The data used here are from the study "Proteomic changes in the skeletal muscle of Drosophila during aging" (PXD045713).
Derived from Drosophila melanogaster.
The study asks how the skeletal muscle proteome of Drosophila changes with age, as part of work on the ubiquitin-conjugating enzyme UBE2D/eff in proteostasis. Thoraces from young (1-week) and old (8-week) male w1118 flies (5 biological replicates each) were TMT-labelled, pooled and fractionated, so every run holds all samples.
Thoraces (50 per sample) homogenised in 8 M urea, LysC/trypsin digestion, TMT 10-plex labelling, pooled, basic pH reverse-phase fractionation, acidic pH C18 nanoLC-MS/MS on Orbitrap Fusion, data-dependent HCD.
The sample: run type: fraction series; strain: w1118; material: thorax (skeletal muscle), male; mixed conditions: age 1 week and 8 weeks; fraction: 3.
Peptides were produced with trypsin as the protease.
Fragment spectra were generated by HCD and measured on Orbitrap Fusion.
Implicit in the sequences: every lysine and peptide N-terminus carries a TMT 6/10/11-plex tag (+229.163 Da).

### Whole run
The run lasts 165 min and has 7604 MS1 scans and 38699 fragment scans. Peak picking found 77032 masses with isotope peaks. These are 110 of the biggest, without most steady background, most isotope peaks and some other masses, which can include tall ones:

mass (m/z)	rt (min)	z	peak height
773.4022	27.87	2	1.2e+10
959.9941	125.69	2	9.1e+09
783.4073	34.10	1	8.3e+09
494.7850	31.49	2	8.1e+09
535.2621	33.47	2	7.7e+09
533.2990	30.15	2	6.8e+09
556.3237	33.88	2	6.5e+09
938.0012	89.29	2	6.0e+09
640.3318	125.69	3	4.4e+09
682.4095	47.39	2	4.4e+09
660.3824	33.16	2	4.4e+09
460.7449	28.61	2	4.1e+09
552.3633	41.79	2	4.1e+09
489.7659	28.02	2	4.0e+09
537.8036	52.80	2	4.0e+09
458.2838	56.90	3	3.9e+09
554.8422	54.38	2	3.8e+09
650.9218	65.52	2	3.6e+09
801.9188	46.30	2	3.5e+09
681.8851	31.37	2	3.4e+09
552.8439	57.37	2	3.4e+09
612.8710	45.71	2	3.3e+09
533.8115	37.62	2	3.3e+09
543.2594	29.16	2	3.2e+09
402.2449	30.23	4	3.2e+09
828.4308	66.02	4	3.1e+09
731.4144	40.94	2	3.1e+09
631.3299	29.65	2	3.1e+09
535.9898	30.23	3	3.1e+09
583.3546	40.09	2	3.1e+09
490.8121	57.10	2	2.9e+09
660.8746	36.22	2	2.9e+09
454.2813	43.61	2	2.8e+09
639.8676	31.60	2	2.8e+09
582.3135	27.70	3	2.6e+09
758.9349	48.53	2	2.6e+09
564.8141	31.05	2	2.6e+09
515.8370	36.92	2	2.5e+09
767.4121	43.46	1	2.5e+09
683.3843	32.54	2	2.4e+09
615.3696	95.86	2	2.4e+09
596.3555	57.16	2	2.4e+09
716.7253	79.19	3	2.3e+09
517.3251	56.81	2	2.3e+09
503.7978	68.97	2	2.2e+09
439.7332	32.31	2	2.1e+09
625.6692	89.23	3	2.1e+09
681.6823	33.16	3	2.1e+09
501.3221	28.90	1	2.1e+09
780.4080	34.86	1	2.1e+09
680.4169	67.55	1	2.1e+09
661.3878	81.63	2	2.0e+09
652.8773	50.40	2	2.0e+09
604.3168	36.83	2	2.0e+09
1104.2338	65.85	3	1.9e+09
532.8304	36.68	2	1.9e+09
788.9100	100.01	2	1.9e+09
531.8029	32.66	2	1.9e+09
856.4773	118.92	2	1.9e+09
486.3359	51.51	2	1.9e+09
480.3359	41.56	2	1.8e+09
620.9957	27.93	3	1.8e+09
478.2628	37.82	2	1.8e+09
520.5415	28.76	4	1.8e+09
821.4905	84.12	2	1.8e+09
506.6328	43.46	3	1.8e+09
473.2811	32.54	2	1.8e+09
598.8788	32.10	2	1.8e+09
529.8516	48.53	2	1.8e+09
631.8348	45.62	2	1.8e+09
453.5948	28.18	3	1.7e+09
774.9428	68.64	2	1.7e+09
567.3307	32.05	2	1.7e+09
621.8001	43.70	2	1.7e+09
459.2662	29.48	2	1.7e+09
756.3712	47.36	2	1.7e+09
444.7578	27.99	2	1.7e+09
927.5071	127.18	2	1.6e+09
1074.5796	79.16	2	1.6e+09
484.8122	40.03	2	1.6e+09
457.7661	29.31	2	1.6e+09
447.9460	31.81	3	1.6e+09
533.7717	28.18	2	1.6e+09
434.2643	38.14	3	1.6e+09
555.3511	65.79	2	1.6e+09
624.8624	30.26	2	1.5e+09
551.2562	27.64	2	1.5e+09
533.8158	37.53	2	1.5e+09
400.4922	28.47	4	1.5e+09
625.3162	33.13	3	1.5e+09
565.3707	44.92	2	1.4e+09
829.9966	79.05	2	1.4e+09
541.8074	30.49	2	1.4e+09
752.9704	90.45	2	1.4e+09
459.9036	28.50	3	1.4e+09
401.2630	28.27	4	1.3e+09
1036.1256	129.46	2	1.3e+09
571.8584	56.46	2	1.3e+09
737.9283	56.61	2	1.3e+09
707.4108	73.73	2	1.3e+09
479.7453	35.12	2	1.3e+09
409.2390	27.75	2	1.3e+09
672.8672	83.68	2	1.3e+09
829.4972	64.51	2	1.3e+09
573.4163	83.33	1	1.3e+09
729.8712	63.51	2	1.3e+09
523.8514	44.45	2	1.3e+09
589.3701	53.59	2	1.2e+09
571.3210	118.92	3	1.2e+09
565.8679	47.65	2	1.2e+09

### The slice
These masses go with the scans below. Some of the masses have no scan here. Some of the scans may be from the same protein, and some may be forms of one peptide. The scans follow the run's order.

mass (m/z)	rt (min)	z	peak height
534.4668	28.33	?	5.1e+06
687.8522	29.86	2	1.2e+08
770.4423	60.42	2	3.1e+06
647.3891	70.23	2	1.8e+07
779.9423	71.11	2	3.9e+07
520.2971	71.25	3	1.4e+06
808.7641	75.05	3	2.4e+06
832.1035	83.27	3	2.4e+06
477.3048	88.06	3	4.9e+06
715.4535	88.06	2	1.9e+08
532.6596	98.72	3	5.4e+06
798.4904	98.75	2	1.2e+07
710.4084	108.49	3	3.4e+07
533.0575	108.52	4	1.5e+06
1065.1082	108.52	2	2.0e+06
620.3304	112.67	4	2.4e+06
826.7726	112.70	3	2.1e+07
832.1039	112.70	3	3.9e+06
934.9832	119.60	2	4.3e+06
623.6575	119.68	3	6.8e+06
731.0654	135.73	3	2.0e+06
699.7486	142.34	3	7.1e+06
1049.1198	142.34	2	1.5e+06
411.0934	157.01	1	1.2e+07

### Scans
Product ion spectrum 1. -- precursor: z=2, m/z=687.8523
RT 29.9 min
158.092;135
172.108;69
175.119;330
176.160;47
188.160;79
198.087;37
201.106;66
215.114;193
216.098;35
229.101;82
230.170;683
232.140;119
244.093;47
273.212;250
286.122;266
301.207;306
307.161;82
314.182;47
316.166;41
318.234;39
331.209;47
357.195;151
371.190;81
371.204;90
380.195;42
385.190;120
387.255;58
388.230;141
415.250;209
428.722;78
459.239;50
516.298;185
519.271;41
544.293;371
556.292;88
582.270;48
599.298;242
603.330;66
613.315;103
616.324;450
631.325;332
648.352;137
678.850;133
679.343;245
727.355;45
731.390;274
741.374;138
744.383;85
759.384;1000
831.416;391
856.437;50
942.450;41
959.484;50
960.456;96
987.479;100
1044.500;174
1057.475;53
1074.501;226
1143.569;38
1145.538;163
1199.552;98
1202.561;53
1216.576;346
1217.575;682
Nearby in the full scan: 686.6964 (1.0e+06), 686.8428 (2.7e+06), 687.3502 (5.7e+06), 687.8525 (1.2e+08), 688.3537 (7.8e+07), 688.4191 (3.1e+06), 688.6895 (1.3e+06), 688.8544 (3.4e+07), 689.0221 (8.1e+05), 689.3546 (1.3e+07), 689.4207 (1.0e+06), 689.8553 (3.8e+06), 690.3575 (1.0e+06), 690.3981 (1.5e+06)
Assigned peaks: 175.119 y1 +R | 232.140 y2 +G | 331.209 y3 +V | 388.230 y4 +G | 519.271 y5 +M | 616.324 y6 +P | 744.383 y7 +Q | 831.416 y8 +S | 960.456 y9 +E | 1074.501 y10 +N | 301.207 b1 +A | 415.250 b2 +N | 544.293 b3 +E | 631.325 b4 +S | 759.384 b5 +Q | 856.437 b6 +P | 987.479 b7 +M | 1044.500 b8 +G | 1143.569 b9 +V | 158.092 y1-NH3 | 215.114 y2-NH3 | 314.182 y3-NH3 | 371.204 y4-NH3 | 599.298 y6-NH3 | 727.355 y7-NH3 | 942.450 y9-H2O | 1057.475 y10-NH3 | 613.315 b4-H2O | 741.374 b5-H2O | 273.212 a1 | 387.255 a2 | 516.298 a3 | 603.330 a4 | 731.390 a5 | 959.484 a7 | 678.850 precursor-H2O++ | 679.343 precursor-NH3++ | 198.087 internal-SQ-H2O | 201.106 internal-PM-CO | 216.098 internal-SQ | 229.101 internal-PM | 244.093 internal-NE | 286.122 internal-PMG | 385.190 internal-PMGV | 230.170 tag ion
Sequences that fit: {"ANESQPMGVGR": 0.99}

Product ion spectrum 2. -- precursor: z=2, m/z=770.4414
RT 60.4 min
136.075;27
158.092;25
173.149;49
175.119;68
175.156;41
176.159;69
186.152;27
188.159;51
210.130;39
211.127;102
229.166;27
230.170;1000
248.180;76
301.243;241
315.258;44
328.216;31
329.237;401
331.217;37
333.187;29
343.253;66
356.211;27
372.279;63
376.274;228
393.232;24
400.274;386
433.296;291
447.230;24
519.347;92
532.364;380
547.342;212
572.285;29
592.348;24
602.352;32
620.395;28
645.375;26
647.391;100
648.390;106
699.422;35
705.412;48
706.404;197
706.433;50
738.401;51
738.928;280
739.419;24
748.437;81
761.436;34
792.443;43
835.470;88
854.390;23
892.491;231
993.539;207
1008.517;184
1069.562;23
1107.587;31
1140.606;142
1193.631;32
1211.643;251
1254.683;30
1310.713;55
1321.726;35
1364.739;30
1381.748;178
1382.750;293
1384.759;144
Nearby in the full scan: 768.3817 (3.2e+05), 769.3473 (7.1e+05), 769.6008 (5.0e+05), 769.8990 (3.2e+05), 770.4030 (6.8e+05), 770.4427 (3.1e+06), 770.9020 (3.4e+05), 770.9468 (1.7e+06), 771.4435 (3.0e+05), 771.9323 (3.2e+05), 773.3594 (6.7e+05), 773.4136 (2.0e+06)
Assigned peaks: 376.274 y1 +K | 433.296 y2 +G | 532.364 y3 +V | 647.391 y4 +D | 748.437 y5 +T | 835.470 y6 +S | 892.491 y7 +G | 993.539 y8 +T | 1140.606 y9 +F | 1211.643 y10 +A | 329.237 b1 +V | 400.274 b2 +A | 547.342 b3 +F | 648.390 b4 +T | 705.412 b5 +G | 792.443 b6 +S | 1008.517 b8 +TD | 1107.587 b9 +V | 1193.631 y10-H2O | 301.243 a1 | 372.279 a2 | 519.347 a3 | 620.395 a4 | 761.436 precursor-H2O++ | 230.170 tag ion
Sequences that fit: {"VAFTGSTDVGK": 0.99}

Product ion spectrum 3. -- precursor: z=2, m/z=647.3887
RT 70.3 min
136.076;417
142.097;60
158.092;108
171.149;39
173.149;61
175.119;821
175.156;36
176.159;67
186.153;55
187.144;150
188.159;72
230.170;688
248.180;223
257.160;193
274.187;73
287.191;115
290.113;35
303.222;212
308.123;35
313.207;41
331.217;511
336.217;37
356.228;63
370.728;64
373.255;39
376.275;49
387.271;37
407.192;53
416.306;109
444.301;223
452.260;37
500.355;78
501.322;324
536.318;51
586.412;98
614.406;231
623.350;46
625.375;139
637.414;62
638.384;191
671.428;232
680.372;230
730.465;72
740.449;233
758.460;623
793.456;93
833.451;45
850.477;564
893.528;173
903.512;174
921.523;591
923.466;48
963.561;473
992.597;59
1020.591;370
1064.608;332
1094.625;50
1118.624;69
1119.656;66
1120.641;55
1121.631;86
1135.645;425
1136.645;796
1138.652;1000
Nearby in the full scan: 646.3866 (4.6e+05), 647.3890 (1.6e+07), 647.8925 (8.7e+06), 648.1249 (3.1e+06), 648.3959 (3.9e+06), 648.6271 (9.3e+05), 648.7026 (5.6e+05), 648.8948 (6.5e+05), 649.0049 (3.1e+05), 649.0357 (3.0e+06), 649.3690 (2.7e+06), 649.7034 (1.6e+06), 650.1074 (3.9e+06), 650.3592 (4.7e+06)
Assigned peaks: 175.119 y1 +R | 274.187 y2 +V | 373.255 y3 +V | 536.318 y4 +Y | 623.350 y5 +S | 680.372 y6 +G | 793.456 y7 +I | 850.477 y8 +G | 963.561 y9 +I | 331.217 b1 +T | 444.301 b2 +I | 501.322 b3 +G | 614.406 b4 +I | 671.428 b5 +G | 758.460 b6 +S | 921.523 b7 +Y | 1020.591 b8 +V | 1119.656 b9 +V | 158.092 y1-NH3 | 257.160 y2-NH3 | 356.228 y3-NH3 | 833.451 y8-NH3 | 740.449 b6-H2O | 903.512 b7-H2O | 303.222 a1 | 416.306 a2 | 586.412 a4 | 730.465 a6 | 893.528 a7 | 992.597 a8 | 638.384 precursor-H2O++ | 290.113 internal-GSY-H2O | 308.123 internal-GSY | 407.192 internal-GSYV | 136.076 imm(Y) | 230.170 tag ion
Sequences that fit: {"TIGIGSYVVR": 0.99}

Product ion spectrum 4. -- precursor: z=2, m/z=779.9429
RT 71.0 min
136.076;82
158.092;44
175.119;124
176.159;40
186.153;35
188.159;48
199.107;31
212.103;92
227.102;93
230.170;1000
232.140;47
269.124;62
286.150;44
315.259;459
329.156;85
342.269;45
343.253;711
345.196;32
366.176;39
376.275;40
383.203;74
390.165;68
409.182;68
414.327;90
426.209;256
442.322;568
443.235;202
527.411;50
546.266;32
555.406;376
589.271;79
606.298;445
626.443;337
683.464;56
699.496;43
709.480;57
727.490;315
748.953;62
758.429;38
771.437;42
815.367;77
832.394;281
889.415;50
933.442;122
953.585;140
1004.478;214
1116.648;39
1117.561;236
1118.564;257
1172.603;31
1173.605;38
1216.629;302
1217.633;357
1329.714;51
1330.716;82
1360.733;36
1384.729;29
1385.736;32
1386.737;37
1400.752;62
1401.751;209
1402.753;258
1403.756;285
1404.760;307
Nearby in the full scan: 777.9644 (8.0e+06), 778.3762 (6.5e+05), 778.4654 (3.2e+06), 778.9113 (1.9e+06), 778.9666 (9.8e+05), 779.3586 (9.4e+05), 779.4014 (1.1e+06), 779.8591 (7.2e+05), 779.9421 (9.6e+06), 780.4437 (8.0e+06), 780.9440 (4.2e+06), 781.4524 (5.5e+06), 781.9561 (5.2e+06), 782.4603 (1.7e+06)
Assigned peaks: 175.119 y1 +R | 232.140 y2 +G | 443.235 y4 +PN | 606.298 y5 +Y | 832.394 y7 +PE | 933.442 y8 +T | 1004.478 y9 +A | 1117.561 y10 +L | 1216.629 y11 +V | 343.253 b1 +I | 442.322 b2 +V | 555.406 b3 +L | 626.443 b4 +A | 727.490 b5 +T | 953.585 b7 +PE | 1116.648 b8 +Y | 158.092 y1-NH3 | 329.156 y3-NH3 | 426.209 y4-NH3 | 589.271 y5-NH3 | 815.367 y7-NH3 | 709.480 b5-H2O | 315.259 a1 | 414.327 a2 | 527.411 a3 | 699.496 a5 | 199.107 internal-TP | 212.103 internal-PN | 227.102 internal-PE | 269.124 internal-PNG | 390.165 internal-PEY | 136.076 imm(Y) | 230.170 tag ion | 1118.564 y10 isotope | 1217.633 y11 isotope
Sequences that fit: {"IVLATPEYPNGR": 0.99}

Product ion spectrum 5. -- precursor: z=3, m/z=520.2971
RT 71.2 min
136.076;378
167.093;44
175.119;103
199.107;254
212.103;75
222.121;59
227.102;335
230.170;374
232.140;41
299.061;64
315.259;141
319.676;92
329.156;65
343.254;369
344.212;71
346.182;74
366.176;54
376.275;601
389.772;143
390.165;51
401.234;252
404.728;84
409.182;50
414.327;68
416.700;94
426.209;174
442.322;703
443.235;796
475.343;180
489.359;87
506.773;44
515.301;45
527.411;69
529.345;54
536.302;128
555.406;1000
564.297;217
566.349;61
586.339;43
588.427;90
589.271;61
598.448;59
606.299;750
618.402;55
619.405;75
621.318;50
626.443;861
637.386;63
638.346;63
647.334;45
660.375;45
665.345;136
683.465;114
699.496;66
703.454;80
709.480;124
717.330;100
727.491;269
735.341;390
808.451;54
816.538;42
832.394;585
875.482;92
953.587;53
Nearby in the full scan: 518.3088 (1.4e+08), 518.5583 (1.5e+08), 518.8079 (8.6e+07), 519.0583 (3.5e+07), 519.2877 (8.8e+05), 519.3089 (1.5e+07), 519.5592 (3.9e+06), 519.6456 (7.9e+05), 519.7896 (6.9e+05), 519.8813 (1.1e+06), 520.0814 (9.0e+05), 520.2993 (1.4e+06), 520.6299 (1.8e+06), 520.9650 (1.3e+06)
The same neutral mass as scan 4, at another charge and at about the same time. The peaks in common include scan 4's b4, b5, b7, y1, y2, y4, y5 and y7.
Assigned peaks: 175.119 y1 +R | 232.140 y2 +G | 346.182 y3 +N | 443.235 y4 +P | 222.121 y4++ | 606.299 y5 +Y | 735.341 y6 +E | 832.394 y7 +P | 416.700 y7++ | 343.254 b1 +I | 442.322 b2 +V | 555.406 b3 +L | 626.443 b4 +A | 727.491 b5 +T | 953.587 b7 +PE | 329.156 y3-NH3 | 426.209 y4-NH3 | 589.271 y5-NH3 | 717.330 y6-H2O | 709.480 b5-H2O | 315.259 a1 | 414.327 a2 | 527.411 a3 | 598.448 a4 | 699.496 a5 | 199.107 internal-TP | 212.103 internal-PN | 227.102 internal-PE | 390.165 internal-PEY | 136.076 imm(Y) | 230.170 tag ion
Sequences that fit: {"IVLATPEYPNGR": 0.99}

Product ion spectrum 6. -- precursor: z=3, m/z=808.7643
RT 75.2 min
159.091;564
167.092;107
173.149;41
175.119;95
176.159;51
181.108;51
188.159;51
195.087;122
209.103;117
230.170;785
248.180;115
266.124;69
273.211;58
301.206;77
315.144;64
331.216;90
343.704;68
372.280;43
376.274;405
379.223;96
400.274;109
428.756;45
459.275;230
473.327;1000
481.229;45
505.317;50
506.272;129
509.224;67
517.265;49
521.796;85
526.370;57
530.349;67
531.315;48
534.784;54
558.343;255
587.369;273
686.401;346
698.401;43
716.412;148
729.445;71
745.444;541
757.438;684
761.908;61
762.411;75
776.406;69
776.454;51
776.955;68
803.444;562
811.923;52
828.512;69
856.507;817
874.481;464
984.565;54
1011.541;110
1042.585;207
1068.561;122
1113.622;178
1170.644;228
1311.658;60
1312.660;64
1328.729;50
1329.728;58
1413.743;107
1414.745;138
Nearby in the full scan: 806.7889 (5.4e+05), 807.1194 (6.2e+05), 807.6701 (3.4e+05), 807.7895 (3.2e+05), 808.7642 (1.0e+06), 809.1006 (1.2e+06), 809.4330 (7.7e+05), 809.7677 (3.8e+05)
Assigned peaks: 376.274 y1 +K | 473.327 y2 +P | 587.369 y3 +N | 716.412 y4 +E | 803.444 y5 +S | 874.481 y6 +A | 1011.541 y7 +H | 506.272 y7++ | 1068.561 y8 +G | 534.784 y8++ | 1311.658 y10 +GW | 331.216 b1 +T | 459.275 b2 +Q | 558.343 b3 +V | 686.401 b4 +Q | 757.438 b5 +A | 856.507 b6 +V | 1042.585 b7 +W | 1113.622 b8 +A | 1170.644 b9 +G | 1413.743 b11 +WG | 698.401 y4-H2O | 530.349 a3 | 729.445 a5 | 828.512 a6 | 167.092 internal-GH-CO | 181.108 internal-HA-CO | 195.087 internal-GH | 209.103 internal-HA | 266.124 internal-GHA | 315.144 internal-WAG | 159.091 imm(W) | 230.170 tag ion | 1312.660 y10 isotope | 1414.745 b11 isotope
Sequences that fit: {"TQVQAVWAGWGHASENPK": 0.99}

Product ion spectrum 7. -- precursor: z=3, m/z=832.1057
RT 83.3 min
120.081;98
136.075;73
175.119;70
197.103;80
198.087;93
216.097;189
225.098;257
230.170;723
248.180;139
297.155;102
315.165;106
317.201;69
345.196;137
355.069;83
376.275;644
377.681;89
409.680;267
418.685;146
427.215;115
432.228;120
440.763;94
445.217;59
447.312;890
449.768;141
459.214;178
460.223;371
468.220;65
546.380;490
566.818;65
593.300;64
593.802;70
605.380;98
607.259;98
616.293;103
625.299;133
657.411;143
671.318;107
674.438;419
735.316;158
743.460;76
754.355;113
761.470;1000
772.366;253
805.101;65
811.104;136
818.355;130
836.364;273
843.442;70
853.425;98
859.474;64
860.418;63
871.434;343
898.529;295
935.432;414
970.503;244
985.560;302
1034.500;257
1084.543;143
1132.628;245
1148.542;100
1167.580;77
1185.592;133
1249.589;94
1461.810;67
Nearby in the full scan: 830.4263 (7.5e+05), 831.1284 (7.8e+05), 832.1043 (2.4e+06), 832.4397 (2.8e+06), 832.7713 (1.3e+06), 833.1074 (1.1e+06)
Assigned peaks: 376.275 y1 +K | 447.312 y2 +A | 546.380 y3 +V | 674.438 y4 +Q | 761.470 y5 +S | 898.529 y6 +H | 449.768 y6++ | 985.560 y7 +S | 1132.628 y8 +F | 566.818 y8++ | 345.196 b1 +D | 460.223 b2 +D | 607.259 b3 +M[+15.9949] | 735.316 b4 +Q | 836.364 b5 +T | 935.432 b6 +V | 1034.500 b7 +V | 1148.542 b8 +N | 1249.589 b9 +T | 657.411 y4-NH3 | 743.460 y5-H2O | 440.763 y6-H2O++ | 671.318 b4-CH4SO | 772.366 b5-CH4SO | 818.355 b5-H2O | 871.434 b6-CH4SO | 970.503 b7-CH4SO | 1084.543 b8-CH4SO | 1185.592 b9-CH4SO | 317.201 a1 | 432.228 a2 | 197.103 internal-SH-CO | 198.087 internal-NT-H2O | 216.097 internal-NT | 225.098 internal-SH | 297.155 internal-VNT-H2O | 315.165 internal-VNT | 120.081 imm(F) | 230.170 tag ion
Sequences that fit: {"DDM[+15.9949]QTVVNTIFSHSQVAK": 0.99}

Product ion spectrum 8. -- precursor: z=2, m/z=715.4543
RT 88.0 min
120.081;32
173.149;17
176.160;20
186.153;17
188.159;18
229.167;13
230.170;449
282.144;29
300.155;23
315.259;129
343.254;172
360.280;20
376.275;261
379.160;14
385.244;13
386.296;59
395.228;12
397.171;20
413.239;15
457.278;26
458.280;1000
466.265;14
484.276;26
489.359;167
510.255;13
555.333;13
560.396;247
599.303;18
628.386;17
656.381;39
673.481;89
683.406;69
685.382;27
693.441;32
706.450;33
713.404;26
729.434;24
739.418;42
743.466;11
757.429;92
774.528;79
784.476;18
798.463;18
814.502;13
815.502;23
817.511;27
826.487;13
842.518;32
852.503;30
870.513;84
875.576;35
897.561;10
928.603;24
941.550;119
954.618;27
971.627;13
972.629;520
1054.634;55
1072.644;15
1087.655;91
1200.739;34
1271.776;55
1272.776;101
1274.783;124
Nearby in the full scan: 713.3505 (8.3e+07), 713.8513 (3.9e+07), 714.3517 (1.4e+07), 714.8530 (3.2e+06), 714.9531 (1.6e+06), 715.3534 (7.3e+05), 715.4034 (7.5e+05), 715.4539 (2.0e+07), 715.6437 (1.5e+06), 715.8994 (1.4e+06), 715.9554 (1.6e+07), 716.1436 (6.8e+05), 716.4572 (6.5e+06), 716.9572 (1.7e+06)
Assigned peaks: 376.275 y1 +K | 489.359 y2 +L | 560.396 y3 +A | 673.481 y4 +I | 774.528 y5 +T | 875.576 y6 +T | 972.629 y7 +P | 1087.655 y8 +D | 343.254 b1 +L | 458.280 b2 +D | 555.333 b3 +P | 656.381 b4 +T | 757.429 b5 +T | 870.513 b6 +I | 941.550 b7 +A | 1054.634 b8 +L | 954.618 y7-H2O | 739.418 b5-H2O | 852.503 b6-H2O | 315.259 a1 | 628.386 a4 | 729.434 a5 | 842.518 a6 | 706.450 precursor-H2O++ | 282.144 internal-PTT-H2O | 300.155 internal-PTT | 413.239 internal-PTTI | 484.276 internal-PTTIA | 230.170 tag ion
Sequences that fit: {"LDPTTIALK": 0.99}

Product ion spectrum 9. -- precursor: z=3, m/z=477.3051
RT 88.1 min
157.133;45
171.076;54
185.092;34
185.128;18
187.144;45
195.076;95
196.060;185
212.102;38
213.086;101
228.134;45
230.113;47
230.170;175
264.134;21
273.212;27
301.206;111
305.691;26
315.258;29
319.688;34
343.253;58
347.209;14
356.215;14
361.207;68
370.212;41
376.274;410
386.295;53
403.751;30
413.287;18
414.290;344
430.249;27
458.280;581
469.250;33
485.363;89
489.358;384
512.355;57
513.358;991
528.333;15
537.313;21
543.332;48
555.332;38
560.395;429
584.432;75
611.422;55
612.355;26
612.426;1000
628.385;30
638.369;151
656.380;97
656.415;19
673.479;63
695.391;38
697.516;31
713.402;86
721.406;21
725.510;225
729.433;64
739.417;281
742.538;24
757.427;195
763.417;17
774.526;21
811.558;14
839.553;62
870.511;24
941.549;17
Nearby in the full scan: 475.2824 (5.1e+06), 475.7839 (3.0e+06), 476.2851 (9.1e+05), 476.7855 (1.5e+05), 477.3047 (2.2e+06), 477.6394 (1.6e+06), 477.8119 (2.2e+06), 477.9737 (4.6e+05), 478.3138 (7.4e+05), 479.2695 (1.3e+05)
The same neutral mass as scan 8, at another charge and at about the same time. Recurring here: that scan's b5, b6, b7, y1, y2, y3, y4 and y5.
Assigned peaks: 376.274 y1 +K | 489.358 y2 +L | 560.395 y3 +A | 673.479 y4 +I | 774.526 y5 +T | 343.253 b1 +L | 458.280 b2 +D | 555.332 b3 +P | 656.380 b4 +T | 757.427 b5 +T | 870.511 b6 +I | 941.549 b7 +A | 638.369 b4-H2O | 739.417 b5-H2O | 315.258 a1 | 628.385 a4 | 729.433 a5 | 230.170 tag ion
Sequences that fit: {"LDPTTIALK": 0.99}

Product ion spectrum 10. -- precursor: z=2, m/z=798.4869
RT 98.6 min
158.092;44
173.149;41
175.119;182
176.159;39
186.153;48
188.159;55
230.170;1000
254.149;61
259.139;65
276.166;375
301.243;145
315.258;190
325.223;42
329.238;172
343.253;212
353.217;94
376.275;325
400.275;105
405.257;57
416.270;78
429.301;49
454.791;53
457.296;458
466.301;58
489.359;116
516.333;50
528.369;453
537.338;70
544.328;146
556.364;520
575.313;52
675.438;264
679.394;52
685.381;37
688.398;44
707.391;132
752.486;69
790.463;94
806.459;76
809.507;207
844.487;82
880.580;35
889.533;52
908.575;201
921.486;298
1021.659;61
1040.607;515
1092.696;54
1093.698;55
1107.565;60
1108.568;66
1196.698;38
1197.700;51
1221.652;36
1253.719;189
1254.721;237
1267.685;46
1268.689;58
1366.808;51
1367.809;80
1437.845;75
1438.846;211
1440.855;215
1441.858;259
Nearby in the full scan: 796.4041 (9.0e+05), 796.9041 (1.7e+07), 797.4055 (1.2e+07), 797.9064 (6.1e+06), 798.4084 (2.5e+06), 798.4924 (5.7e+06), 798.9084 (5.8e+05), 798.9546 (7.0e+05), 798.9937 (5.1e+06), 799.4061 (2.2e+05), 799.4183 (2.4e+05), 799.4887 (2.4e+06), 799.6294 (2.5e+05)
Assigned peaks: 175.119 y1 +R | 276.166 y2 +T | 575.313 y5 +AVE | 688.398 y6 +I | 844.487 y8 +GV | 1040.607 y10 +PV | 1196.698 y12 +GV | 1253.719 y13 +G | 343.253 b1 +L | 400.275 b2 +G | 457.296 b3 +G | 556.364 b4 +V | 752.486 b6 +PV | 809.507 b7 +G | 908.575 b8 +V | 1021.659 b9 +I | 1092.696 b10 +A | 158.092 y1-NH3 | 259.139 y2-NH3 | 315.258 a1 | 429.301 a3 | 528.369 a4 | 880.580 a8 | 254.149 internal-GVP | 353.217 internal-GVPV | 466.301 internal-PVGVI | 537.338 internal-PVGVIA | 230.170 tag ion | 1093.698 b10 isotope | 1197.700 y12 isotope | 1254.721 y13 isotope
Sequences that fit: {"LGGVPVGVIAVETR": 0.99}

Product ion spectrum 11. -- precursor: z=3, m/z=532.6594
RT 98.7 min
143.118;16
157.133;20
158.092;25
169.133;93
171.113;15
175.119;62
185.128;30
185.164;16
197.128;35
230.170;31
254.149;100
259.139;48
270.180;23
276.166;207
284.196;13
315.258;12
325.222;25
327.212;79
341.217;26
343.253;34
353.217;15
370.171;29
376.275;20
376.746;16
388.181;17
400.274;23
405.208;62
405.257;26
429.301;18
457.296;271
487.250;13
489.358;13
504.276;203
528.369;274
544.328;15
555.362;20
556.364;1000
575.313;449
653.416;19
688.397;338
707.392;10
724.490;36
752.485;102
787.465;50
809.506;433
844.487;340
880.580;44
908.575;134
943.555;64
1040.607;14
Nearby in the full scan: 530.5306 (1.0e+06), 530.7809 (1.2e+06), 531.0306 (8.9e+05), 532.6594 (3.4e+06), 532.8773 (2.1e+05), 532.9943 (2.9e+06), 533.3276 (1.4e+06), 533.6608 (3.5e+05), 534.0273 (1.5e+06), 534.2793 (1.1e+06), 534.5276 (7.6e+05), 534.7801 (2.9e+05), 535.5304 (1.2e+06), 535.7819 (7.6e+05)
Same neutral mass as scan 10, in a different charge state and at about the same time. Recurring here: that scan's b7, b8, y1, y2, y5, y6, y8 and y10.
Assigned peaks: 175.119 y1 +R | 276.166 y2 +T | 405.208 y3 +E | 504.276 y4 +V | 575.313 y5 +A | 688.397 y6 +I | 787.465 y7 +V | 844.487 y8 +G | 943.555 y9 +V | 1040.607 y10 +P | 343.253 b1 +L | 400.274 b2 +G | 457.296 b3 +G | 556.364 b4 +V | 653.416 b5 +P | 752.485 b6 +V | 809.506 b7 +G | 908.575 b8 +V | 158.092 y1-NH3 | 259.139 y2-NH3 | 388.181 y3-NH3 | 487.250 y4-NH3 | 315.258 a1 | 429.301 a3 | 528.369 a4 | 724.490 a6 | 880.580 a8 | 143.118 internal-AV-CO | 157.133 internal-IA-CO | 169.133 internal-VP-CO | 171.113 internal-AV | 185.128 internal-IA | 197.128 internal-VP | 254.149 internal-GVP | 270.180 internal-GVI | 284.196 internal-VIA | 341.217 internal-GVIA | 353.217 internal-GVPV | 230.170 tag ion
Sequences that fit: {"LGGVPVGVIAVETR": 0.99}

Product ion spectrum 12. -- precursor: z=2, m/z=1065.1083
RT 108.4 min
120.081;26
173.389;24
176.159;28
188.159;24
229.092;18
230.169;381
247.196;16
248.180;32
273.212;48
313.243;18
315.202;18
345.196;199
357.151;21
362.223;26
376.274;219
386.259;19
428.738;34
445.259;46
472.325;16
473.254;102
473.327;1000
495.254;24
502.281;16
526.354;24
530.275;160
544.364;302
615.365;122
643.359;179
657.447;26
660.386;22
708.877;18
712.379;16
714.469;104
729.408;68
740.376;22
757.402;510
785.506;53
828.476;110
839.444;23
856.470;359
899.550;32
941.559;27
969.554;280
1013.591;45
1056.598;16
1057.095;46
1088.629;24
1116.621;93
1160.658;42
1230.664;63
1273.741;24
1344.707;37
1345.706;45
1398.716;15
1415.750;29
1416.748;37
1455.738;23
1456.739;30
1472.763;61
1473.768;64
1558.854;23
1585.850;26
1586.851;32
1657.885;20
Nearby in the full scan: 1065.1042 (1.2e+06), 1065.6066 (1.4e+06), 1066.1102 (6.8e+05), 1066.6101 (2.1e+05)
Assigned peaks: 376.274 y1 +K | 473.327 y2 +P | 544.364 y3 +A | 657.447 y4 +I | 714.469 y5 +G | 785.506 y6 +A | 899.550 y7 +N | 1013.591 y8 +N | 1160.658 y9 +F | 1273.741 y10 +L | 345.196 b1 +D | 473.254 b2 +Q | 530.275 b3 +G | 643.359 b4 +L | 757.402 b5 +N | 856.470 b6 +V | 969.554 b7 +L | 1116.621 b8 +F | 1230.664 b9 +N | 1344.707 b10 +N | 1415.750 b11 +A | 1472.763 b12 +G | 1585.850 b13 +I | 526.354 y3-H2O | 740.376 b5-NH3 | 839.444 b6-NH3 | 1398.716 b11-NH3 | 1455.738 b12-NH3 | 445.259 a2 | 502.281 a3 | 615.365 a4 | 729.408 a5 | 828.476 a6 | 941.559 a7 | 1088.629 a8 | 1056.598 precursor-NH3++ | 229.092 internal-NN | 357.151 internal-NNAG | 120.081 imm(F) | 230.169 tag ion | 1345.706 b10 isotope | 1416.748 b11 isotope | 1456.739 b12-NH3 isotope | 1473.768 b12 isotope | 1586.851 b13 isotope
Sequences that fit: {"DQGLNVLFNNAGIAPK": 0.99}

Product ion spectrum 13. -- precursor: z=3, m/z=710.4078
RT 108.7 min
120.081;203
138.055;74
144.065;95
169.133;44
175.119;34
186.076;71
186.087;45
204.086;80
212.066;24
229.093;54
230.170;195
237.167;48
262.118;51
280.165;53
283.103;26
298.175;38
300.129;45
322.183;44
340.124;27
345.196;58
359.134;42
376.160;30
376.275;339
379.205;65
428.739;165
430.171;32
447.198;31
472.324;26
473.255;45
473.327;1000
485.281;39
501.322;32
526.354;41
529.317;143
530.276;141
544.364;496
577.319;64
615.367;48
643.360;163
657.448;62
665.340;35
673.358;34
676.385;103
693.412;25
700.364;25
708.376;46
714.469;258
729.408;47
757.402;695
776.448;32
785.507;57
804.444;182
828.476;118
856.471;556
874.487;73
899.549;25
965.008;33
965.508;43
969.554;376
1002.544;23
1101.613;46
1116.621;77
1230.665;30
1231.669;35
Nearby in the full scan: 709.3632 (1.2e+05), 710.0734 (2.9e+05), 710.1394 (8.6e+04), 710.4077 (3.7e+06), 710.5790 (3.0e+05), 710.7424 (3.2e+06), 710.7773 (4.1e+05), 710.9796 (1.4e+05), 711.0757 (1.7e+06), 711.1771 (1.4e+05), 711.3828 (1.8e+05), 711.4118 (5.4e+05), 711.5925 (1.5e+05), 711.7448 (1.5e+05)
Same neutral mass as scan 12, at another charge and at about the same time. Shared peaks include scan 12's b9, y1, y2, y3, y4, y5, y6 and y7.
Assigned peaks: 376.275 y1 +K | 473.327 y2 +P | 237.167 y2++ | 544.364 y3 +A | 657.448 y4 +I | 714.469 y5 +G | 785.507 y6 +A | 899.549 y7 +N | 345.196 b1 +D | 473.255 b2 +Q | 530.276 b3 +G | 643.360 b4 +L | 757.402 b5 +N | 856.471 b6 +V | 969.554 b7 +L | 1116.621 b8 +F | 1230.665 b9 +N | 526.354 y3-H2O | 615.367 a4 | 729.408 a5 | 828.476 a6 | 186.087 internal-QG | 229.093 internal-NN | 262.118 internal-FN | 300.129 internal-NNA | 376.160 internal-FNN | 447.198 internal-FNNA | 120.081 imm(F) | 230.170 tag ion | 1231.669 b9 isotope
Sequences that fit: {"DQGLNVLFNNAGIAPK": 0.99}

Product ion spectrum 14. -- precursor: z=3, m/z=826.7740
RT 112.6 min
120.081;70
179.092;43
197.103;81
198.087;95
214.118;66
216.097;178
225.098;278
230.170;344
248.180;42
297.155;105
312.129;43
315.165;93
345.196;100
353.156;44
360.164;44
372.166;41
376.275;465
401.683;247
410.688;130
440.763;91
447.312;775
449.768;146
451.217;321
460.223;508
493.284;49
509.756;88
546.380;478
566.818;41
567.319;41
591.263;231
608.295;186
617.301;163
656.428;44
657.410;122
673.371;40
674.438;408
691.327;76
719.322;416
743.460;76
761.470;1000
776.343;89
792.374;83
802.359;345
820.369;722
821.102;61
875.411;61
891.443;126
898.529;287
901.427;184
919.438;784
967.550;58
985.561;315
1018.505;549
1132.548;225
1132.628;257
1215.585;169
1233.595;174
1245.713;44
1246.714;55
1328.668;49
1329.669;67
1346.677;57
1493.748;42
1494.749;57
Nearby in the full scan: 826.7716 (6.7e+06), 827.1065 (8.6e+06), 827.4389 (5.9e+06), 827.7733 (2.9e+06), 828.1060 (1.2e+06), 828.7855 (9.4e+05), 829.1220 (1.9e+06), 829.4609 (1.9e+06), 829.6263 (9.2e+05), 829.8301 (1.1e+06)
Compared with scan 7, this peptide measures about 16.00 Da lighter. The peaks in common include scan 7's y3, y4, y5, y6, y6++, y7, y8 and y8++. Moved by the same mass: that scan's b3 to 591.263, b4 to 719.322, b5 to 820.369, b6 to 919.438, b7 to 1018.505.
Assigned peaks: 376.275 y1 +K | 447.312 y2 +A | 546.380 y3 +V | 674.438 y4 +Q | 761.470 y5 +S | 898.529 y6 +H | 449.768 y6++ | 985.561 y7 +S | 493.284 y7++ | 1132.628 y8 +F | 566.818 y8++ | 1245.713 y9 +I | 345.196 b1 +D | 460.223 b2 +D | 591.263 b3 +M | 719.322 b4 +Q | 820.369 b5 +T | 919.438 b6 +V | 1018.505 b7 +V | 1132.548 b8 +N | 1233.595 b9 +T | 1346.677 b10 +I | 1493.748 b11 +F | 656.428 y4-H2O | 657.410 y4-NH3 | 743.460 y5-H2O | 440.763 y6-H2O++ | 967.550 y7-H2O | 802.359 b5-H2O | 901.427 b6-H2O | 1215.585 b9-H2O | 1328.668 b10-H2O | 691.327 a4 | 792.374 a5 | 891.443 a6 | 821.102 precursor-NH3+++ | 197.103 internal-SH-CO | 198.087 internal-NT-H2O | 214.118 internal-VN | 216.097 internal-NT | 225.098 internal-SH | 297.155 internal-VNT-H2O | 312.129 internal-SHS | 315.165 internal-VNT | 353.156 internal-HSQ | 372.166 internal-FSH | 120.081 imm(F) | 230.170 tag ion | 567.319 y8++ isotope | 1246.714 y9 isotope | 1329.669 b10-H2O isotope | 1494.749 b11 isotope
Sequences that fit: {"DDMQTVVNTIFSHSQVAK": 0.99}

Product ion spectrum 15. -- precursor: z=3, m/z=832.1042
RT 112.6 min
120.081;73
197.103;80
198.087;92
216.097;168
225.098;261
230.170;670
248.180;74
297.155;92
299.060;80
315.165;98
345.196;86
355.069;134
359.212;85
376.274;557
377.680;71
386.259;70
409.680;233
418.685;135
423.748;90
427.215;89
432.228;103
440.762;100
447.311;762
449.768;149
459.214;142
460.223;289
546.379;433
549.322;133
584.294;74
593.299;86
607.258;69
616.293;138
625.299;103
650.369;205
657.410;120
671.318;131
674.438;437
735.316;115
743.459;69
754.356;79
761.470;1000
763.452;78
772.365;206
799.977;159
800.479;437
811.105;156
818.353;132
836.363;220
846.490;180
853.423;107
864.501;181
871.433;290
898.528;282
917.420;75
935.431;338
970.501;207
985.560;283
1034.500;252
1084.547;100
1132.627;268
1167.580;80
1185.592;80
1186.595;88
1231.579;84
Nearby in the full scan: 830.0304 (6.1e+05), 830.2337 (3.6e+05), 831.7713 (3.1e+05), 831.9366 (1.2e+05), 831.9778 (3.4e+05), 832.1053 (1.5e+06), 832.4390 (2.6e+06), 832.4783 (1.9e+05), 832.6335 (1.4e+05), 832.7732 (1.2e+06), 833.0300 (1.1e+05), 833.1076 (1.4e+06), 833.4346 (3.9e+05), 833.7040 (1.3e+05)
The same precursor as scan 7, but 29 min later. The peaks in common include scan 7's y2, y3, y4, y5, y6, y6++, y7 and y8.
Assigned peaks: 376.274 y1 +K | 447.311 y2 +A | 546.379 y3 +V | 674.438 y4 +Q | 761.470 y5 +S | 898.528 y6 +H | 449.768 y6++ | 985.560 y7 +S | 1132.627 y8 +F | 345.196 b1 +D | 460.223 b2 +D | 607.258 b3 +M[+15.9949] | 735.316 b4 +Q | 836.363 b5 +T | 935.431 b6 +V | 1034.500 b7 +V | 657.410 y4-NH3 | 743.459 y5-H2O | 440.762 y6-H2O++ | 671.318 b4-CH4SO | 772.365 b5-CH4SO | 818.353 b5-H2O | 871.433 b6-CH4SO | 917.420 b6-H2O | 970.501 b7-CH4SO | 1084.547 b8-CH4SO | 1185.592 b9-CH4SO | 1231.579 b9-H2O | 432.228 a2 | 197.103 internal-SH-CO | 198.087 internal-NT-H2O | 216.097 internal-NT | 225.098 internal-SH | 297.155 internal-VNT-H2O | 315.165 internal-VNT | 120.081 imm(F) | 230.170 tag ion | 1186.595 b9-CH4SO isotope
Sequences that fit: {"DDM[+15.9949]QTVVNTIFSHSQVAK": 0.99}

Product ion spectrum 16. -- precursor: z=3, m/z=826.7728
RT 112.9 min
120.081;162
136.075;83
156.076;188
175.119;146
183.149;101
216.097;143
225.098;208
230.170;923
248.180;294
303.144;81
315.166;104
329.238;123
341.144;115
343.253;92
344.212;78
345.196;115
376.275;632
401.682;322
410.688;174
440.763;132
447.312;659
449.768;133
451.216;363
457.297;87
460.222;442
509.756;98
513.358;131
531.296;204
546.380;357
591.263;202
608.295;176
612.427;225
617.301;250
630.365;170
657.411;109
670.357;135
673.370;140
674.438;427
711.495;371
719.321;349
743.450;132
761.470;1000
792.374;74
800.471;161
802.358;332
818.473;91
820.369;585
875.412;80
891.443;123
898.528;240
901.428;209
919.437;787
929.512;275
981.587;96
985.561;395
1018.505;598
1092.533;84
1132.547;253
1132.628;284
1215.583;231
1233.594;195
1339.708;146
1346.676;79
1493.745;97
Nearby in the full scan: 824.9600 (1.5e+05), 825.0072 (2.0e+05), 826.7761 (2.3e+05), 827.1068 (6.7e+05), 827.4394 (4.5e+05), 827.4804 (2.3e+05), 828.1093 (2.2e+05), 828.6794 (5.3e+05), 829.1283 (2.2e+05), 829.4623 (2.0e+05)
The same precursor as scan 14 and at about the same time. Recurring here: that scan's y2, y3, y4, y5, y6, y6++, y7 and y8.
Assigned peaks: 376.275 y1 +K | 447.312 y2 +A | 546.380 y3 +V | 674.438 y4 +Q | 761.470 y5 +S | 898.528 y6 +H | 449.768 y6++ | 985.561 y7 +S | 1132.628 y8 +F | 345.196 b1 +D | 460.222 b2 +D | 591.263 b3 +M | 719.321 b4 +Q | 820.369 b5 +T | 919.437 b6 +V | 1018.505 b7 +V | 1132.547 b8 +N | 1233.594 b9 +T | 1346.676 b10 +I | 1493.745 b11 +F | 657.411 y4-NH3 | 440.763 y6-H2O++ | 802.358 b5-H2O | 901.428 b6-H2O | 1215.583 b9-H2O | 792.374 a5 | 891.443 a6 | 216.097 internal-NT | 225.098 internal-SH | 315.166 internal-VNT | 120.081 imm(F) | 230.170 tag ion
Sequences that fit: {"DDMQTVVNTIFSHSQVAK": 0.99}

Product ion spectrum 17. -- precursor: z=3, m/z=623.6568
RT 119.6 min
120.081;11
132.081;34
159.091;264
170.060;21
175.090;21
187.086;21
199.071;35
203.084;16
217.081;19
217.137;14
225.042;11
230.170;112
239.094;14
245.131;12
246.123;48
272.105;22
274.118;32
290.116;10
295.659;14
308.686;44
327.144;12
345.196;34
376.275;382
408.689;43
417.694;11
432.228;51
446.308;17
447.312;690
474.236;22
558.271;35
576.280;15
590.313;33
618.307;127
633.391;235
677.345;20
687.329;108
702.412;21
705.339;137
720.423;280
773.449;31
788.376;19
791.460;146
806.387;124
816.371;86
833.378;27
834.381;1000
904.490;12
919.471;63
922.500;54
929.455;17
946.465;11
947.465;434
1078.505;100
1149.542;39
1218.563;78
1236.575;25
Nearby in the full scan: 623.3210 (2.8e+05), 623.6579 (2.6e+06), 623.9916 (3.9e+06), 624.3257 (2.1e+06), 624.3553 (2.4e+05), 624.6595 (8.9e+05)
Assigned peaks: 376.275 y1 +K | 447.312 y2 +A | 633.391 y3 +W | 720.423 y4 +S | 791.460 y5 +A | 922.500 y6 +M | 345.196 b1 +D | 432.228 b2 +S | 618.307 b3 +W | 705.339 b4 +S | 834.381 b5 +E | 947.465 b6 +I | 1078.505 b7 +M | 1149.542 b8 +A | 1236.575 b9 +S | 308.686 y3-NH3++ | 702.412 y4-H2O | 773.449 y5-H2O | 904.490 y6-H2O | 687.329 b4-H2O | 816.371 b5-H2O | 929.455 b6-H2O | 1218.563 b9-H2O | 590.313 a3 | 677.345 a4 | 806.387 a5 | 919.471 a6 | 175.090 internal-MA-CO | 199.071 internal-SE-H2O | 203.084 internal-MA | 217.081 internal-SE | 217.137 internal-IM-CO | 245.131 internal-IM | 246.123 internal-SW-CO | 272.105 internal-MAS-H2O | 274.118 internal-SW | 290.116 internal-MAS | 159.091 imm(W) | 230.170 tag ion
Sequences that fit: {"DSWSEIMASWAK": 0.99}

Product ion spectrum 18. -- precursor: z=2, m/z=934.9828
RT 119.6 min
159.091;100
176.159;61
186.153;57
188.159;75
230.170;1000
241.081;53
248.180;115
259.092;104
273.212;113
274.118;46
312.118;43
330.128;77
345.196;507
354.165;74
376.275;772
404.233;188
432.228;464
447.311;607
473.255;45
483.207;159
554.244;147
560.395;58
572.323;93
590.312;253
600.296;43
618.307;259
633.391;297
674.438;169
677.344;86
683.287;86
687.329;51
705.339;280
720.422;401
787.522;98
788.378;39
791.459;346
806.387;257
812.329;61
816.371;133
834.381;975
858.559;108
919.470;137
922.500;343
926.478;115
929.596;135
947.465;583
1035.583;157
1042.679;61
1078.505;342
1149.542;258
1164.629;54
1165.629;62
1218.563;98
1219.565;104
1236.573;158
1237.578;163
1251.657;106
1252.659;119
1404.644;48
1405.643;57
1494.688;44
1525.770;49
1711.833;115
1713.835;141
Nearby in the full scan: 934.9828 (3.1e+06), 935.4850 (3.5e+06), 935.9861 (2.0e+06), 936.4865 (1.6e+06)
Same neutral mass as scan 17, at another charge and at about the same time. Shared peaks include that scan's b8, b9, y1, y2, y3, y4, y5 and y6.
Assigned peaks: 376.275 y1 +K | 447.311 y2 +A | 633.391 y3 +W | 720.422 y4 +S | 791.459 y5 +A | 922.500 y6 +M | 1035.583 y7 +I | 1164.629 y8 +E | 1251.657 y9 +S | 345.196 b1 +D | 432.228 b2 +S | 618.307 b3 +W | 705.339 b4 +S | 834.381 b5 +E | 947.465 b6 +I | 1078.505 b7 +M | 1149.542 b8 +A | 1236.573 b9 +S | 600.296 b3-H2O | 687.329 b4-H2O | 816.371 b5-H2O | 1218.563 b9-H2O | 1404.644 b10-H2O | 404.233 a2 | 590.312 a3 | 677.344 a4 | 806.387 a5 | 919.470 a6 | 274.118 internal-SW | 159.091 imm(W) | 230.170 tag ion | 1165.629 y8 isotope | 1219.565 b9-H2O isotope | 1237.578 b9 isotope | 1252.659 y9 isotope | 1405.643 b10-H2O isotope
Sequences that fit: {"DSWSEIMASWAK": 0.99}

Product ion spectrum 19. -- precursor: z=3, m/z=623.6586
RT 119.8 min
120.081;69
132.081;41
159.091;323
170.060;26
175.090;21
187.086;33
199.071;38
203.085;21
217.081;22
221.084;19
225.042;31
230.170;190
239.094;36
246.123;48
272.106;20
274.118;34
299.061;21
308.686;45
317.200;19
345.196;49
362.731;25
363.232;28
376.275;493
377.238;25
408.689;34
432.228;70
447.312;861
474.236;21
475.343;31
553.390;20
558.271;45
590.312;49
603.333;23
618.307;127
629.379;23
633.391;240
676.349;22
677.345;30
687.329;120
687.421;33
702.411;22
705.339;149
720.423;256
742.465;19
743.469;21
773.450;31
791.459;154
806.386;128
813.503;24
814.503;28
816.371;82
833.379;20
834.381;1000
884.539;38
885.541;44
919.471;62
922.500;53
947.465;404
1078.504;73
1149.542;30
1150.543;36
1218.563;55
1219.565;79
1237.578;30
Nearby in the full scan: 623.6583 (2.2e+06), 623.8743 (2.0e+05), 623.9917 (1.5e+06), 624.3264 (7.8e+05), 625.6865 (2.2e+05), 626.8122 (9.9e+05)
Same neutral mass as scan 18, at another charge and at about the same time. Shared peaks include scan 18's b7, b8, y1, y2, y3, y4, y5 and y6.
Assigned peaks: 376.275 y1 +K | 447.312 y2 +A | 633.391 y3 +W | 317.200 y3++ | 720.423 y4 +S | 791.459 y5 +A | 922.500 y6 +M | 345.196 b1 +D | 432.228 b2 +S | 618.307 b3 +W | 705.339 b4 +S | 834.381 b5 +E | 947.465 b6 +I | 1078.504 b7 +M | 1149.542 b8 +A | 308.686 y3-NH3++ | 702.411 y4-H2O | 773.450 y5-H2O | 687.329 b4-H2O | 816.371 b5-H2O | 1218.563 b9-H2O | 590.312 a3 | 677.345 a4 | 806.386 a5 | 919.471 a6 | 175.090 internal-MA-CO | 199.071 internal-SE-H2O | 203.085 internal-MA | 217.081 internal-SE | 246.123 internal-SW-CO | 274.118 internal-SW | 159.091 imm(W) | 230.170 tag ion | 1150.543 b8 isotope | 1219.565 b9-H2O isotope
Sequences that fit: {"DSWSEIMASWAK": 0.99}

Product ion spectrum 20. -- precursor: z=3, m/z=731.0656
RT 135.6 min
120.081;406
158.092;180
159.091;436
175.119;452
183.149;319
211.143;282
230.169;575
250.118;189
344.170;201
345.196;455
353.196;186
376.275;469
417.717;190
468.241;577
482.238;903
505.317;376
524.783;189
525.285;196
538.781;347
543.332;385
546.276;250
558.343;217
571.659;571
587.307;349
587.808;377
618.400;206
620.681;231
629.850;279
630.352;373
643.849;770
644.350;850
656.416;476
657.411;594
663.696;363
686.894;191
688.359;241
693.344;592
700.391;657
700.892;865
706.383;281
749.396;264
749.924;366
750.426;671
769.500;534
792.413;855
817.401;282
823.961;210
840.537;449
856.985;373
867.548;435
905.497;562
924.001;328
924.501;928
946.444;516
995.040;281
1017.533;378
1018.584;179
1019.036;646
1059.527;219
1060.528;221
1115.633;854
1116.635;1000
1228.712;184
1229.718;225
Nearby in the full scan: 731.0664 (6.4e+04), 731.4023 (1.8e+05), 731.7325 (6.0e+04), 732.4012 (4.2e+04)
Assigned peaks: 175.119 y1 +R | 546.276 y4 +ANW | 693.344 y5 +F | 792.413 y6 +V | 905.497 y7 +I | 1018.584 y8 +L | 1115.633 y9 +P | 1228.712 y10 +L | 924.001 y15++ | 345.196 b1 +D | 353.196 b4++ +FGR | 417.717 b5++ +E | 482.238 b6++ +E | 538.781 b7++ +L | 587.307 b8++ +P | 643.849 b9++ +L | 700.391 b10++ +I | 749.924 b11++ +V | 158.092 y1-NH3 | 344.170 y2-NH3 | 688.359 b4-NH3 | 817.401 b5-NH3 | 946.444 b6-NH3 | 1059.527 b7-NH3 | 183.149 internal-LP-CO | 211.143 internal-LP | 120.081 imm(F) | 159.091 imm(W) | 230.169 tag ion | 587.808 b8++ isotope | 644.350 b9++ isotope | 700.892 b10++ isotope | 1060.528 b7-NH3 isotope | 1116.635 y9 isotope | 1229.718 y10 isotope
Sequences that fit: {"DFGREELPLIVFANWR": 0.99}

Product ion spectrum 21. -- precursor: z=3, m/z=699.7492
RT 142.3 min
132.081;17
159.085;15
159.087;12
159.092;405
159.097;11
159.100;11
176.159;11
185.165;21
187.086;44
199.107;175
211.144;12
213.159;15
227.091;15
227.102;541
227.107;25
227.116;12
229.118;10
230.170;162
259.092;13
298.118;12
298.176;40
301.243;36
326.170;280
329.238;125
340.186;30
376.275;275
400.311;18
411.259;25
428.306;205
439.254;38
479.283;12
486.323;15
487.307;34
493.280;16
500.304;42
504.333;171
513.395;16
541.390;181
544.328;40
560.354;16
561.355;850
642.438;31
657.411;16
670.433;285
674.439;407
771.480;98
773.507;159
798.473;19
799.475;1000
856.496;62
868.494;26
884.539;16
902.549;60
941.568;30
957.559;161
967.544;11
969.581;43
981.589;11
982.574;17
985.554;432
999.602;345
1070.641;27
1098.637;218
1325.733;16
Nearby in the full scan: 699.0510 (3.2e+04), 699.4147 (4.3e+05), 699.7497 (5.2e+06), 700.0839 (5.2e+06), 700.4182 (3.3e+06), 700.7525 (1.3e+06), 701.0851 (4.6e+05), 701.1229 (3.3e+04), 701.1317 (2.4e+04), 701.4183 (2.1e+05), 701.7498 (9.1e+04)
Assigned peaks: 376.275 y1 +K | 504.333 y2 +Q | 561.355 y3 +G | 674.439 y4 +L | 773.507 y5 +V | 902.549 y6 +E | 999.602 y7 +P | 500.304 y7++ | 329.238 b1 +V | 428.306 b2 +V | 541.390 b3 +I | 670.433 b4 +E | 799.475 b5 +E | 985.554 b6 +W | 1098.637 b7 +L | 486.323 y2-H2O | 487.307 y2-NH3 | 544.328 y3-NH3 | 657.411 y4-NH3 | 884.539 y6-H2O | 981.589 y7-H2O | 982.574 y7-NH3 | 967.544 b6-H2O | 301.243 a1 | 400.311 a2 | 513.395 a3 | 642.438 a4 | 771.480 a5 | 957.559 a6 | 1070.641 a7 | 185.165 internal-VI-CO | 199.107 internal-PE-CO | 211.144 internal-LP | 213.159 internal-VI | 227.102 internal-PE | 229.118 internal-EV | 259.092 internal-EE | 326.170 internal-PEV | 340.186 internal-LPE | 439.254 internal-LPEV | 159.092 imm(W) | 230.170 tag ion
Sequences that fit: {"VVIEEWLPEVLGQK": 0.99}

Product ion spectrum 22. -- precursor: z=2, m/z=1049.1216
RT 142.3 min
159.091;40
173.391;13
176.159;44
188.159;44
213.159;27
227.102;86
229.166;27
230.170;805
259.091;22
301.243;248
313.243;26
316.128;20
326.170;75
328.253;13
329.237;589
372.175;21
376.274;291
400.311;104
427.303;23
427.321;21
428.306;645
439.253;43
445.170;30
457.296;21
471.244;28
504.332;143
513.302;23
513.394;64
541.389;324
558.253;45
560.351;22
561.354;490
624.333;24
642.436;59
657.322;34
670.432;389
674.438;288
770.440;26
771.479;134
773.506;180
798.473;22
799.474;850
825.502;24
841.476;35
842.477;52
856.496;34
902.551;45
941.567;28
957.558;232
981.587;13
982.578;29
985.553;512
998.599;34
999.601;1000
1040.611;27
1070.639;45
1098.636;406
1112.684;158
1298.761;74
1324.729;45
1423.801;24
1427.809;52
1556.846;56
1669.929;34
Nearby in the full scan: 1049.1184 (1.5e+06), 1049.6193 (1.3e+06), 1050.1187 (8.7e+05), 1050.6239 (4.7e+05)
Same neutral mass as scan 21, in a different charge state and at about the same time. Shared peaks include that scan's b7, y1, y2, y3, y4, y5, y6 and y7.
Assigned peaks: 376.274 y1 +K | 504.332 y2 +Q | 561.354 y3 +G | 674.438 y4 +L | 773.506 y5 +V | 902.551 y6 +E | 999.601 y7 +P | 1112.684 y8 +L | 1298.761 y9 +W | 1427.809 y10 +E | 1556.846 y11 +E | 1669.929 y12 +I | 329.237 b1 +V | 428.306 b2 +V | 541.389 b3 +I | 670.432 b4 +E | 799.474 b5 +E | 985.553 b6 +W | 1098.636 b7 +L | 1324.729 b9 +PE | 1423.801 b10 +V | 981.587 y7-H2O | 982.578 y7-NH3 | 301.243 a1 | 400.311 a2 | 513.394 a3 | 642.436 a4 | 771.479 a5 | 957.558 a6 | 1070.639 a7 | 1040.611 precursor-NH3++ | 213.159 internal-VI | 227.102 internal-PE | 259.091 internal-EE | 316.128 internal-EW | 326.170 internal-PEV | 372.175 internal-IEE | 439.253 internal-LPEV | 445.170 internal-EEW | 471.244 internal-VIEE | 558.253 internal-IEEW | 624.333 internal-PEVLGQ | 159.091 imm(W) | 230.170 tag ion
Sequences that fit: {"VVIEEWLPEVLGQK": 0.99}

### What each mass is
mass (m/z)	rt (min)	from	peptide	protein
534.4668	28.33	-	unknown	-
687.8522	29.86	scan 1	ANESQPMGVGR	sni
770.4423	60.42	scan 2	VAFTGSTDVGK	aldehyde dehydrogenase (NAD(+)) (Q4QPQ0)
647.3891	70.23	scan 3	TIGIGSYVVR	Acc
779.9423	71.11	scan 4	IVLATPEYPNGR	Acc
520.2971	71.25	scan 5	IVLATPEYPNGR	Acc
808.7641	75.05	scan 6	TQVQAVWAGWGHASENPK	Acc
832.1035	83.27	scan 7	DDM[+15.9949]QTVVNTIFSHSQVAK	Acc
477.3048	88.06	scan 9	LDPTTIALK	Acc
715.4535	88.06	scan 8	LDPTTIALK	Acc
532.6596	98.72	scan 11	LGGVPVGVIAVETR	Acc
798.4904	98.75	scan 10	LGGVPVGVIAVETR	Acc
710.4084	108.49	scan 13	DQGLNVLFNNAGIAPK	sni
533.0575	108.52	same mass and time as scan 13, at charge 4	DQGLNVLFNNAGIAPK	sni
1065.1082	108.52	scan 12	DQGLNVLFNNAGIAPK	sni
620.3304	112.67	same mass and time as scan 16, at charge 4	DDMQTVVNTIFSHSQVAK	Acc
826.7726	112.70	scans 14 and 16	DDMQTVVNTIFSHSQVAK	Acc
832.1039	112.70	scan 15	DDM[+15.9949]QTVVNTIFSHSQVAK	Acc
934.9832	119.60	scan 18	DSWSEIMASWAK	Acc
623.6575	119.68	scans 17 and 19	DSWSEIMASWAK	Acc
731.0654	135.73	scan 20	DFGREELPLIVFANWR	Acc
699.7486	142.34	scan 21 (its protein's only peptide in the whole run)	VVIEEWLPEVLGQK	Irc (rests on one peptide)
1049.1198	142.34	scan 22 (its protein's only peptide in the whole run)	VVIEEWLPEVLGQK	Irc (rests on one peptide)
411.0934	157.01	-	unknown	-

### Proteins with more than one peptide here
- Scans 1, 12 and 13: 2 peptides of LD36273p (sni, Q9W3H4). These scans cover residues 80-95 and 135-145 of its 247 residues.
- Scans 3, 4, 5, 6, 7, 8, 9, 10, 11, 14, 15, 16, 17, 18, 19 and 20: 8 peptides of Acetyl-CoA carboxylase, isoform A (Acc, A1Z784). These scans cover residues 342-359, 1155-1172, 1795-1806, 1955-1964, 2089-2100, 2109-2122, 2163-2178 and 2271-2279 of its 2482 residues.